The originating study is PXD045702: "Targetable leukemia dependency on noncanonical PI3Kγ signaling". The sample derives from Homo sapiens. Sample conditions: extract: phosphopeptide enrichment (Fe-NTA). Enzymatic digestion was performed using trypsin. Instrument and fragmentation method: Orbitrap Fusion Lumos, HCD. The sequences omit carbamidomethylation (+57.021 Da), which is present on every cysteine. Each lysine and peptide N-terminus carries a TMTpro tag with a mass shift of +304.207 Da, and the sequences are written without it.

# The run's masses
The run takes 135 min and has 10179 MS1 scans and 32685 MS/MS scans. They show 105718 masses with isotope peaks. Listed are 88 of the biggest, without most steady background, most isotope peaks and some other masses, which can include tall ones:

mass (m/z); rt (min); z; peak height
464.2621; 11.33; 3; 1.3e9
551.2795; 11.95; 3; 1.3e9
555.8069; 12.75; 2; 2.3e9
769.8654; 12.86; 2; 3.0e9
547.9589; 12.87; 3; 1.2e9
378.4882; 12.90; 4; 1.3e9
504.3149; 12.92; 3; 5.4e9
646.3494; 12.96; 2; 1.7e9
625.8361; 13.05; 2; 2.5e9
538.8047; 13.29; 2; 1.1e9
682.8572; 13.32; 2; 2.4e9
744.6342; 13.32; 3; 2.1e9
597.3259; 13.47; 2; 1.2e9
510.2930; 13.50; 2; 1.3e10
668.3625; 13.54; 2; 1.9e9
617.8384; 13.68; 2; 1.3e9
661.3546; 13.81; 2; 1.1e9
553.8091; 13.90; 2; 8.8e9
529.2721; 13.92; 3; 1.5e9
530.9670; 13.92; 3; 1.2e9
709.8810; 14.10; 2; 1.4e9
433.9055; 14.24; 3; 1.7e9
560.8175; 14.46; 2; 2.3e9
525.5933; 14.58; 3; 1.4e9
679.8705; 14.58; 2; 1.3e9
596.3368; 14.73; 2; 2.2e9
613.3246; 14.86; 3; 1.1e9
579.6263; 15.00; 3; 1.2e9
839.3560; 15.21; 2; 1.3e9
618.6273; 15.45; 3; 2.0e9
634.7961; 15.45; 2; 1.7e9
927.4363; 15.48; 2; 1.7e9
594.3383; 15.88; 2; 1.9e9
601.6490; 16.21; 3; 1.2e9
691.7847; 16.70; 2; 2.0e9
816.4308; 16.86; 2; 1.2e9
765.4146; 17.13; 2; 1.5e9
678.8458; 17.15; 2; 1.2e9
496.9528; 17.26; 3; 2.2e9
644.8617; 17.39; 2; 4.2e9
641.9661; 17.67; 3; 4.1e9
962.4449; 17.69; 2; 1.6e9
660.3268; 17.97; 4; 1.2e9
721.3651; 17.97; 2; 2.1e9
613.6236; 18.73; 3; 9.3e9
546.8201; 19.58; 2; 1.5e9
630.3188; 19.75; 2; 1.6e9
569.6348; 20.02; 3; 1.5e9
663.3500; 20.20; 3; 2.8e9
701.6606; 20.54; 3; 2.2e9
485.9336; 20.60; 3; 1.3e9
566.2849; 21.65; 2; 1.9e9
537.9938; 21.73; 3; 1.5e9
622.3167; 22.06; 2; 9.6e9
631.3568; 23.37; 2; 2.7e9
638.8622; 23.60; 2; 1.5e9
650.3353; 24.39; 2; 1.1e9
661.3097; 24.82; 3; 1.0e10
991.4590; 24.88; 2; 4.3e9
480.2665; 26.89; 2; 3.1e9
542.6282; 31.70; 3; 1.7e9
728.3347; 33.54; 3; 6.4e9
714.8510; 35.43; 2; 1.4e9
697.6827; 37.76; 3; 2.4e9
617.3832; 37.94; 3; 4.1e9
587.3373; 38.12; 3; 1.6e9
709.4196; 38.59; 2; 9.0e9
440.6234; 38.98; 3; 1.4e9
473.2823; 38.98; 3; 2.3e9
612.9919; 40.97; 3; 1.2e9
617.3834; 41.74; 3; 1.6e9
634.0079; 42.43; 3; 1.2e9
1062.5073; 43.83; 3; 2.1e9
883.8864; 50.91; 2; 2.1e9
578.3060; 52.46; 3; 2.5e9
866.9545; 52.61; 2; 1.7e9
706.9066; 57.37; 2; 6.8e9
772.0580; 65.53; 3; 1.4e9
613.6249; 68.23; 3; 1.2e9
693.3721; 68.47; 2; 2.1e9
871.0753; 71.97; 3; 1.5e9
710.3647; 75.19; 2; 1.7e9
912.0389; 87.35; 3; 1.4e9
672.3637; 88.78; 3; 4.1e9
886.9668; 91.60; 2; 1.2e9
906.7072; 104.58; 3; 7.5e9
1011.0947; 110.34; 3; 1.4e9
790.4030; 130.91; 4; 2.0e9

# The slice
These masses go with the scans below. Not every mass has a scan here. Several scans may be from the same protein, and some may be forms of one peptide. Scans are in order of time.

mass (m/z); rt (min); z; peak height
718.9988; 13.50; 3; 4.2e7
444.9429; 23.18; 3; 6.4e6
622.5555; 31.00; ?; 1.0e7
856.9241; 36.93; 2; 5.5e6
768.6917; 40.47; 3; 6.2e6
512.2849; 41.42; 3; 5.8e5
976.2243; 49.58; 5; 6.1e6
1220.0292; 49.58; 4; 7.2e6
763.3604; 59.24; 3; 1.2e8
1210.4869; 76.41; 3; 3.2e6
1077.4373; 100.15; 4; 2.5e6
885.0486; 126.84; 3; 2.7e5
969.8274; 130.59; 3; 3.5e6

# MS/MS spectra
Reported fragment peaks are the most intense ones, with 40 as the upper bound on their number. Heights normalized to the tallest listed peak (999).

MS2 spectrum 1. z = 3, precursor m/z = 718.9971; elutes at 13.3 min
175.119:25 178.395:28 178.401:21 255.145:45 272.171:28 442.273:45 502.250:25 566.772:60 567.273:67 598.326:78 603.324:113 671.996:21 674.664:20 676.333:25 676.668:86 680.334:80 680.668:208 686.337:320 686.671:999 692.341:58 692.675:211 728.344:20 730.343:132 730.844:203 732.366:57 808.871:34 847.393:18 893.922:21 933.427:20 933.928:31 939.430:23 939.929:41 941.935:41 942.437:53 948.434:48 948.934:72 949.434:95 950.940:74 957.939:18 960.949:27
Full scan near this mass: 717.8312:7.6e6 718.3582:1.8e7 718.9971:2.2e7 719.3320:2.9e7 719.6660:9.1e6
Peptide: HSS(ph)PTEERDEPAYPR
Certainty: 0.90
Lower-ranked matches: HS(ph)SPTEERDEPAYPR (confidence 0.10)
These differ only in where the modification sits.
Protein: Mitogen-activated protein kinase kinase kinase 4 (MAP3K4, Q9Y6R4)
Assignments for the leading candidate:
175.119 25 y1+
178.395 28 ?
178.401 21 ?
255.145 45 y2-NH3+
272.171 28 y2+
442.273 45 b1+
502.250 25 y8++
566.772 60 y9++
567.273 67 y9++ 13C
598.326 78 b3-H3PO4+
603.324 113 y5+
671.996 21 ?
674.664 20 ?
676.333 25 ?
676.668 86 ?
680.334 80 ?
680.668 208 ?
686.337 320 p-H3PO4+++
686.671 999 ?
692.341 58 ?
692.675 211 ?
728.344 20 ?
730.343 132 y12++
730.844 203 y12++ 13C
732.366 57 y6+
808.871 34 ?
847.393 18 y7+
893.922 21 ?
933.427 20 ?
933.928 31 ?
939.430 23 ?
939.929 41 ?
941.935 41 ?
942.437 53 ?
948.434 48 ?
948.934 72 ?
949.434 95 ?
950.940 74 ?
957.939 18 ?
960.949 27 ?

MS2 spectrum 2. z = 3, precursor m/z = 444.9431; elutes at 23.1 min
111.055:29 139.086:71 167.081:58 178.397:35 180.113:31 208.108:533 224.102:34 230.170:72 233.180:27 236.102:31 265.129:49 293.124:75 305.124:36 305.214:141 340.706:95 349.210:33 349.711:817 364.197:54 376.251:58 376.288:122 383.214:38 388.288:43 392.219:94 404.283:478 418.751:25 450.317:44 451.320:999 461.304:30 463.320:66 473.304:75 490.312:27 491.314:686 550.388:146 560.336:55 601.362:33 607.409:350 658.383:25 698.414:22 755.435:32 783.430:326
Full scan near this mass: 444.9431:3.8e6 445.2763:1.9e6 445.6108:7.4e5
Peptide: not identified

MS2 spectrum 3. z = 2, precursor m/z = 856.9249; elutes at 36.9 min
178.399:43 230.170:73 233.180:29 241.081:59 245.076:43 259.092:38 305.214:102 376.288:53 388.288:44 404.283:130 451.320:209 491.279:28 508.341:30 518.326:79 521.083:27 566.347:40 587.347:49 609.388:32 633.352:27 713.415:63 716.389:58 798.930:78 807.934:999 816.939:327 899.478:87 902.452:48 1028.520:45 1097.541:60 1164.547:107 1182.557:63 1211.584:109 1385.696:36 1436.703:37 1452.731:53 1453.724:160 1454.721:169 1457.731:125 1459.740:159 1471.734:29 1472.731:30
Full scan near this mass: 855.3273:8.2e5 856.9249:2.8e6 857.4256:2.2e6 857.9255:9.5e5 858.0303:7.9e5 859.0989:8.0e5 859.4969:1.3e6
Peptide: VNS(ph)EGEFDK
Certainty: 0.99
Protein: Ubiquitin carboxyl-terminal hydrolase 33 (USP33, Q8TEY7)
Assignments:
178.399 43 ?
230.170 73 ?
233.180 29 ?
241.081 59 ?
245.076 43 ?
259.092 38 ?
305.214 102 intact tag
376.288 53 a1+
388.288 44 ?
404.283 130 b1+
451.320 209 y1+
491.279 28 ?
508.341 30 ?
518.326 79 b2+
521.083 27 ?
566.347 40 y2+
587.347 49 b3-H3PO4+
609.388 32 ?
633.352 27 ?
713.415 63 y3+
716.389 58 b4-H3PO4+
798.930 78 ?
807.934 999 p-H3PO4++
816.939 327 ?
899.478 87 y5+
902.452 48 b6-H3PO4+
1028.520 45 y6+
1097.541 60 y7-H3PO4+
1164.547 107 b8-H3PO4+
1182.557 63 ?
1211.584 109 y8-H3PO4+
1385.696 36 ?
1436.703 37 ?
1452.731 53 ?
1453.724 160 ?
1454.721 169 ?
1457.731 125 ?
1459.740 159 ?
1471.734 29 ?
1472.731 30 ?

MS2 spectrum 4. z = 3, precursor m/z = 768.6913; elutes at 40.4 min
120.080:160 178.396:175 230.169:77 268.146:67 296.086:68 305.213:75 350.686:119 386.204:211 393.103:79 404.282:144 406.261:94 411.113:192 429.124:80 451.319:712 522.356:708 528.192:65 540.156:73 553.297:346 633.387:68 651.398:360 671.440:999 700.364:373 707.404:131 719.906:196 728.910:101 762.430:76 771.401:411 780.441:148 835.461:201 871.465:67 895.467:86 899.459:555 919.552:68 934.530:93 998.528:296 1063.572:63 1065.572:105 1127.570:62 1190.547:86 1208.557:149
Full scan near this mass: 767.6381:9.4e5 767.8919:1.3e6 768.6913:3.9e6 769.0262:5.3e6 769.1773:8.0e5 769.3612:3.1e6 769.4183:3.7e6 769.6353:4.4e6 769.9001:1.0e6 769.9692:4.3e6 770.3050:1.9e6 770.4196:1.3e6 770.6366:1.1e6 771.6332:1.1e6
Peptide: TM(ox)FAQVES(ph)DDEEAK
Certainty: 0.99
Protein: WD repeat-containing protein 70 (WDR70, Q9NW82)
Assignments:
120.080 160 immonium F
178.396 175 ?
230.169 77 ?
268.146 67 ?
296.086 68 ?
305.213 75 intact tag
350.686 119 ?
386.204 211 ?
393.103 79 ?
404.282 144 ?
406.261 94 b1+
411.113 192 ?
429.124 80 ?
451.319 712 y1+
522.356 708 y2+
528.192 65 ?
540.156 73 ?
553.297 346 b2+
633.387 68 y3-H2O+
651.398 360 y3+
671.440 999 ?
700.364 373 b3+
707.404 131 b4-CH4SO+
719.906 196 ?
728.910 101 ?
762.430 76 y4-H2O+
771.401 411 b4+
780.441 148 y4+
835.461 201 b5-CH4SO+
871.465 67 a5+
895.467 86 y5+
899.459 555 b5+
919.552 68 ?
934.530 93 b6-CH4SO+
998.528 296 b6+
1063.572 63 b7-CH4SO+
1065.572 105 ?
1127.570 62 b7+
1190.547 86 ?
1208.557 149 y8-H3PO4+

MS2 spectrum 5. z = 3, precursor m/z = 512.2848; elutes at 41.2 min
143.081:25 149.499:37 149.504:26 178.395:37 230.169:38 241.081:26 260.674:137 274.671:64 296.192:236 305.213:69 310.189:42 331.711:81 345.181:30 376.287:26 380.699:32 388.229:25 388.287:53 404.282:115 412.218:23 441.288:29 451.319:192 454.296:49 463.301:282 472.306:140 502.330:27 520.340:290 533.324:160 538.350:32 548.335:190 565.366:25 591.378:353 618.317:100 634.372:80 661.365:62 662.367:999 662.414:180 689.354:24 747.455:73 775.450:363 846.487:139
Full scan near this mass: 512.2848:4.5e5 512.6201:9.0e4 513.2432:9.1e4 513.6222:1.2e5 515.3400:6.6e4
Peptide: VEEIAAS(ph)K
Certainty: 0.99
Protein: Large ribosomal subunit protein eL20 (RPL18A, Q02543)
Assignments:
143.081 25 int(AA)
149.499 37 ?
149.504 26 ?
178.395 37 ?
230.169 38 ?
241.081 26 ?
260.674 137 y2-H3PO4++
274.671 64 ?
296.192 236 y3-H3PO4++
305.213 69 intact tag
310.189 42 ?
331.711 81 y4-H3PO4++
345.181 30 y3++
376.287 26 a1+
380.699 32 y4++
388.229 25 ?
388.287 53 ?
404.282 115 b1+
412.218 23 ?
441.288 29 ?
451.319 192 y1+
454.296 49 ?
463.301 282 ?
472.306 140 ?
502.330 27 ?
520.340 290 y2-H3PO4+
533.324 160 b2+
538.350 32 ?
548.335 190 ?
565.366 25 ?
591.378 353 y3-H3PO4+
618.317 100 y2+
634.372 80 a3+
661.365 62 ?
662.367 999 b3+
662.414 180 y4-H3PO4+
689.354 24 y3+
747.455 73 a4+
775.450 363 b4+
846.487 139 b5+

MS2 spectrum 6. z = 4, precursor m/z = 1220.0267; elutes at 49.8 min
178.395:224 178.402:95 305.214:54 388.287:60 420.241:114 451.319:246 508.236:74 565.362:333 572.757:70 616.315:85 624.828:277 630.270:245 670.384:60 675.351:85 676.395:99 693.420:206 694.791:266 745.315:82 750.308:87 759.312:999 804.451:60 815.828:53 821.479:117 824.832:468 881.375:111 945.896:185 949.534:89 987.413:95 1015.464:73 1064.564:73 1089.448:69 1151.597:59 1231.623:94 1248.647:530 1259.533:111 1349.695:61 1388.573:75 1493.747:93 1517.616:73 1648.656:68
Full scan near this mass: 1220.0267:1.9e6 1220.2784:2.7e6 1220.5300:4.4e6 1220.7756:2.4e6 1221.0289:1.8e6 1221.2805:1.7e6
Peptide: DLHDDDEDEEMLETADGESMNTEESNQGSTPSDQQQNK
Certainty: 0.99
Protein: Protein phosphatase inhibitor 2 (PPP1R2, P41236) (or a close relative)
Assignments:
178.395 224 ?
178.402 95 ?
305.214 54 intact tag
388.287 60 ?
420.241 114 b1+
451.319 246 y1+
508.236 74 b6++
565.362 333 y2+
572.757 70 b7++
616.315 85 y8-NH3++
624.828 277 y8++
630.270 245 b8++
670.384 60 b3+
675.351 85 y9++
676.395 99 y3-NH3+
693.420 206 y3+
694.791 266 b9++
745.315 82 ?
750.308 87 b10-H2O++
759.312 999 b10++
804.451 60 y4-NH3+
815.828 53 b11-H2O++
821.479 117 y4+
824.832 468 b11++
881.375 111 b12++
945.896 185 b13++
949.534 89 y5+
987.413 95 b14-H2O++
1015.464 73 b6+
1064.564 73 y6+
1089.448 69 b16++
1151.597 59 y7+
1231.623 94 y8-NH3+
1248.647 530 y8+
1259.533 111 b8+
1349.695 61 y9+
1388.573 75 b9+
1493.747 93 y11+
1517.616 73 b10+
1648.656 68 b11+

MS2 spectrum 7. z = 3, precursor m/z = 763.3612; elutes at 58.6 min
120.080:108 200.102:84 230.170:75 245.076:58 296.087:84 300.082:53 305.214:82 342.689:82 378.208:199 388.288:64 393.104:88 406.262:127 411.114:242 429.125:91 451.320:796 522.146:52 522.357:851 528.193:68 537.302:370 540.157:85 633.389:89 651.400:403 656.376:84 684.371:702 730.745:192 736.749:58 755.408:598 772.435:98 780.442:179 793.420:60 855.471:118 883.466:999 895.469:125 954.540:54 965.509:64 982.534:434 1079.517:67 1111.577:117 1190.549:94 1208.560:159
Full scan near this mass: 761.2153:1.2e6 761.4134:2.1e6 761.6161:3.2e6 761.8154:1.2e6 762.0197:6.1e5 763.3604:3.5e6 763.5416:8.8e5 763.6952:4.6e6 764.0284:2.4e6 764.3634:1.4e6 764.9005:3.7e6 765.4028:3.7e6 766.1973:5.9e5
Against scan 4, this peptide measures about 15.99 Da lighter. Shared peaks include that scan's b1+, y1+, y2+, y3+, y4+ and y5+. Moved by the same mass: scan 4's b2+ to 537.302, b3+ to 684.371, b4+ to 755.408, b5+ to 883.466, b6+ to 982.534.
Peptide: TMFAQVES(ph)DDEEAK
Certainty: 0.99
Protein: WD repeat-containing protein 70 (WDR70, Q9NW82)
Assignments:
120.080 108 immonium F
200.102 84 int(AQ)
230.170 75 ?
245.076 58 int(DE)
296.087 84 ?
300.082 53 ?
305.214 82 intact tag
342.689 82 ?
378.208 199 ?
388.288 64 ?
393.104 88 ?
406.262 127 b1+
411.114 242 ?
429.125 91 ?
451.320 796 y1+
522.146 52 ?
522.357 851 y2+
528.193 68 ?
537.302 370 b2+
540.157 85 ?
633.389 89 y3-H2O+
651.400 403 y3+
656.376 84 a3+
684.371 702 b3+
730.745 192 ?
736.749 58 ?
755.408 598 b4+
772.435 98 ?
780.442 179 y4+
793.420 60 ?
855.471 118 a5+
883.466 999 b5+
895.469 125 y5+
954.540 54 a6+
965.509 64 b6-NH3+
982.534 434 b6+
1079.517 67 y7-H3PO4+
1111.577 117 b7+
1190.549 94 ?
1208.560 159 y8-H3PO4+

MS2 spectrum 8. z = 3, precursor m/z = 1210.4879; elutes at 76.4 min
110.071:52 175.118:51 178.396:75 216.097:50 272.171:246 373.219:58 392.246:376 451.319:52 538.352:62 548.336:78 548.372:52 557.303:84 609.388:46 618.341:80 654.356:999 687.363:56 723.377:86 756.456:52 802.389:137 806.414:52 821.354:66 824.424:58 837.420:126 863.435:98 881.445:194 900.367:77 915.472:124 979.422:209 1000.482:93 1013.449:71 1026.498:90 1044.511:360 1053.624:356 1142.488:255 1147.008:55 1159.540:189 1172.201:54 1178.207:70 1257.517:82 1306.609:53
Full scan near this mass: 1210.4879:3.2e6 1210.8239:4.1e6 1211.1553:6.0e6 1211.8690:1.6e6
Peptide: SPES(ph)DLEDFS(ph)DETNTENLYGTS(ph)PPSTPR
Certainty: 0.50
Lower-ranked matches: SPES(ph)DLEDFSDETNT(ph)ENLYGTS(ph)PPSTPR (confidence 0.25); SPES(ph)DLEDFSDET(ph)NTENLYGTS(ph)PPSTPR (confidence 0.20)
These differ only in where the modification sits.
Protein: Mitogen-activated protein kinase kinase kinase 4 (MAP3K4, Q9Y6R4)
Assignments for the leading candidate:
110.071 52 ?
175.118 51 y1+
178.396 75 ?
216.097 50 int(TN)
272.171 246 y2+
373.219 58 y3+
392.246 376 b1+
451.319 52 ?
538.352 62 ?
548.336 78 ?
548.372 52 ?
557.303 84 y5+
609.388 46 ?
618.341 80 b3+
654.356 999 y6+
687.363 56 b4-H3PO4+
723.377 86 y7-H3PO4+
756.456 52 ?
802.389 137 b5-H3PO4+
806.414 52 ?
821.354 66 y7+
824.424 58 y8-H3PO4+
837.420 126 ?
863.435 98 ?
881.445 194 y9-H3PO4+
900.367 77 b5+
915.472 124 b6-H3PO4+
979.422 209 y9+
1000.482 93 ?
1013.449 71 b6+
1026.498 90 ?
1044.511 360 b7-H3PO4+
1053.624 356 ?
1142.488 255 b7+
1147.008 55 ?
1159.540 189 b8-H3PO4+
1172.201 54 ?
1178.207 70 ?
1257.517 82 b8+
1306.609 53 b9-H3PO4+

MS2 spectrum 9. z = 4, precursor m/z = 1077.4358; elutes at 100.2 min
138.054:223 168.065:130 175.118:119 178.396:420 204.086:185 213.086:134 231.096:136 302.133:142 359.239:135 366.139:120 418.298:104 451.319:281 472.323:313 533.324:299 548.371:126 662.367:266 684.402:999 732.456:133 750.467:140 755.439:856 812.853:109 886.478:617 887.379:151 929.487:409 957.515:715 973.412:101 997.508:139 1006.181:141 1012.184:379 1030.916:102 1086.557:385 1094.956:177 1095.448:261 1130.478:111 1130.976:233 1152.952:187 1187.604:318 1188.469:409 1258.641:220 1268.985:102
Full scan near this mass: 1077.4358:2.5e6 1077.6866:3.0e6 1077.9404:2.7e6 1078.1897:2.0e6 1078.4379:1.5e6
Peptide: IDEPST(ph)PYHSMMGDDEDACS(ph)DTEATEAMAPDILAR as its M+1 isotope
Certainty: 0.25
Lower-ranked matches: IDEPS(ph)TPYHSMMGDDEDACS(ph)DTEATEAMAPDILAR as its M+1 isotope (confidence 0.25); IDEPST(ph)PYHSMMGDDEDACSDT(ph)EATEAMAPDILAR as its M+1 isotope (confidence 0.10); IDEPS(ph)TPYHSMMGDDEDACSDT(ph)EATEAMAPDILAR as its M+1 isotope (confidence 0.10)
These differ only in where the modification sits.
Protein: Protein phosphatase inhibitor 2 (PPP1R2, P41236), if the peptide is right
Assignments for the leading candidate:
138.054 223 ?
168.065 130 ?
175.118 119 y1+
178.396 420 ?
204.086 185 ?
213.086 134 int(PD)
231.096 136 int(TE)
302.133 142 int(TEA)
359.239 135 y3+
366.139 120 ?
418.298 104 b1+
451.319 281 ?
472.323 313 y4+
533.324 299 b2+
548.371 126 ?
662.367 266 b3+
684.402 999 y6+
732.456 133 ?
750.467 140 ?
755.439 856 y7+
812.853 109 b11-H2O++
886.478 617 y8+
887.379 151 b12++
929.487 409 b6-H3PO4+
957.515 715 y9+
973.412 101 ?
997.508 139 ?
1006.181 141 ?
1012.184 379 ?
1030.916 102 b15++
1086.557 385 y10+
1094.956 177 ?
1095.448 261 ?
1130.478 111 ?
1130.976 233 ?
1152.952 187 b17++
1187.604 318 y11+
1188.469 409 b18++
1258.641 220 y12+
1268.985 102 ?

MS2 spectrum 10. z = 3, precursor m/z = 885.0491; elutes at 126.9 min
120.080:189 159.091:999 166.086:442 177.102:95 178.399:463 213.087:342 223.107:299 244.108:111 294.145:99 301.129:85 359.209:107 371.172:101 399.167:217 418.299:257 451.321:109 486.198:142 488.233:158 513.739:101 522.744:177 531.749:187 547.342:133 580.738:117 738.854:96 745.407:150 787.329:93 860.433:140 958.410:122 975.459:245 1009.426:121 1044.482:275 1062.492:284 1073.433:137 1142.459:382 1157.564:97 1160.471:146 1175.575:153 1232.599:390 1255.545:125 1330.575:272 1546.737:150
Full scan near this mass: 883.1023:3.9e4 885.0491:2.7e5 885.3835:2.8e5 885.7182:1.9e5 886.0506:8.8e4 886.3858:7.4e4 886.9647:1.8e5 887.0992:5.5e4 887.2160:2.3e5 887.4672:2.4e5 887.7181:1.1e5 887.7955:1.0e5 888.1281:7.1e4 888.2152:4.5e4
Peptide: LES(ph)EDDSLGWGAPDWSTEAGF
Certainty: 0.99
Protein: Mitogen-activated protein kinase kinase kinase 4 (MAP3K4, Q9Y6R4)
Assignments:
120.080 189 immonium F
159.091 999 immonium W
166.086 442 y1+
177.102 95 ?
178.399 463 ?
213.087 342 int(PD)
223.107 299 y2+
244.108 111 int(GW)
294.145 99 y3+
301.129 85 int(GWG)
359.209 107 ?
371.172 101 ?
399.167 217 int(PDW)
418.299 257 b1+
451.321 109 ?
486.198 142 int(PDWS)
488.233 158 ?
513.739 101 ?
522.744 177 ?
531.749 187 ?
547.342 133 b2+
580.738 117 ?
738.854 96 ?
745.407 150 b4-H3PO4+
787.329 93 ?
860.433 140 b5-H3PO4+
958.410 122 b5+
975.459 245 b6-H3PO4+
1009.426 121 y9+
1044.482 275 ?
1062.492 284 b7-H3PO4+
1073.433 137 b6+
1142.459 382 b7-H2O+
1157.564 97 ?
1160.471 146 b7+
1175.575 153 b8-H3PO4+
1232.599 390 b9-H3PO4+
1255.545 125 b8-H2O+
1330.575 272 b9+
1546.737 150 b12-H3PO4+

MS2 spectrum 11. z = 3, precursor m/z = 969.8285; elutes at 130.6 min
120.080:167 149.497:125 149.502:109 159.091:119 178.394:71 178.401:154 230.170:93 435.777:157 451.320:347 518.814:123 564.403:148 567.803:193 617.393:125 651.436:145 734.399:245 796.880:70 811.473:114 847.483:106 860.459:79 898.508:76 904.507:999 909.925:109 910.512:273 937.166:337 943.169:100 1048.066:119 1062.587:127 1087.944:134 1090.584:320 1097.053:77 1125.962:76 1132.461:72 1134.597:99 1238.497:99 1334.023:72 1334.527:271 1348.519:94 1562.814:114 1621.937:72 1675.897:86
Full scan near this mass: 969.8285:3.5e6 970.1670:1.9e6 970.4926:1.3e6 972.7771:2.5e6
Peptide: NLSDIGWPVFEIPS(ph)PRPS(ph)K
Certainty: 0.99
Protein: Mitogen-activated protein kinase kinase kinase 4 (MAP3K4, Q9Y6R4)
Assignments:
120.080 167 immonium F
149.497 125 ?
149.502 109 ?
159.091 119 immonium W
178.394 71 ?
178.401 154 ?
230.170 93 ?
435.777 157 y5-H3PO4++
451.320 347 y1+
518.814 123 ?
564.403 148 ?
567.803 193 y7-H3PO4++
617.393 125 y3-H3PO4+
651.436 145 ?
734.399 245 b4+
796.880 70 ?
811.473 114 ?
847.483 106 b5+
860.459 79 y12-H3PO4++
898.508 76 ?
904.507 999 b6+
909.925 109 ?
910.512 273 ?
937.166 337 p-H3PO4+++
943.169 100 ?
1048.066 119 b16-H3PO4++
1062.587 127 a7+
1087.944 134 ?
1090.584 320 b7+
1097.053 77 b16++
1125.962 76 ?
1132.461 72 ?
1134.597 99 y7-H3PO4+
1238.497 99 ?
1334.023 72 ?
1334.527 271 ?
1348.519 94 ?
1562.814 114 b11+
1621.937 72 ?
1675.897 86 b12+

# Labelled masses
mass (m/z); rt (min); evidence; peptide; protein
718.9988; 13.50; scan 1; HSS(ph)PTEERDEPAYPR (site uncertain); MAP3K4
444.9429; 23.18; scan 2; no label; -
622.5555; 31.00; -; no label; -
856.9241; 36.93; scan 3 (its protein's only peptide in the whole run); VNS(ph)EGEFDK; USP33 (rests on one peptide)
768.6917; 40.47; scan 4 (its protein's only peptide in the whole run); TM(ox)FAQVES(ph)DDEEAK; WDR70 (rests on one peptide)
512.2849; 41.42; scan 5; VEEIAAS(ph)K; RPL18A
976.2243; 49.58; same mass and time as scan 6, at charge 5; DLHDDDEDEEMLETADGESMNTEESNQGSTPSDQQQNK; PPP1R2 (or a close relative)
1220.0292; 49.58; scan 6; DLHDDDEDEEMLETADGESMNTEESNQGSTPSDQQQNK; PPP1R2 (or a close relative)
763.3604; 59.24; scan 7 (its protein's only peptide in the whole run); TMFAQVES(ph)DDEEAK; WDR70 (rests on one peptide)
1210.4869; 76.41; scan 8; SPES(ph)DLEDFS(ph)DETNTENLYGTS(ph)PPSTPR (site uncertain); MAP3K4
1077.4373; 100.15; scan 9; IDEPST(ph)PYHSMMGDDEDACS(ph)DTEATEAMAPDILAR as its M+1 isotope (only a guess); PPP1R2, if the peptide is right
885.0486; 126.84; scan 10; LES(ph)EDDSLGWGAPDWSTEAGF; MAP3K4
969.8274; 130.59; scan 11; NLSDIGWPVFEIPS(ph)PRPS(ph)K; MAP3K4

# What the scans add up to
- Scans 1, 8, 10 and 11: 4 peptides of Mitogen-activated protein kinase kinase kinase 4 (MAP3K4, Q9Y6R4). These scans cover residues 63-90, 418-436, 497-517 and 1250-1264 of its 1608 residues.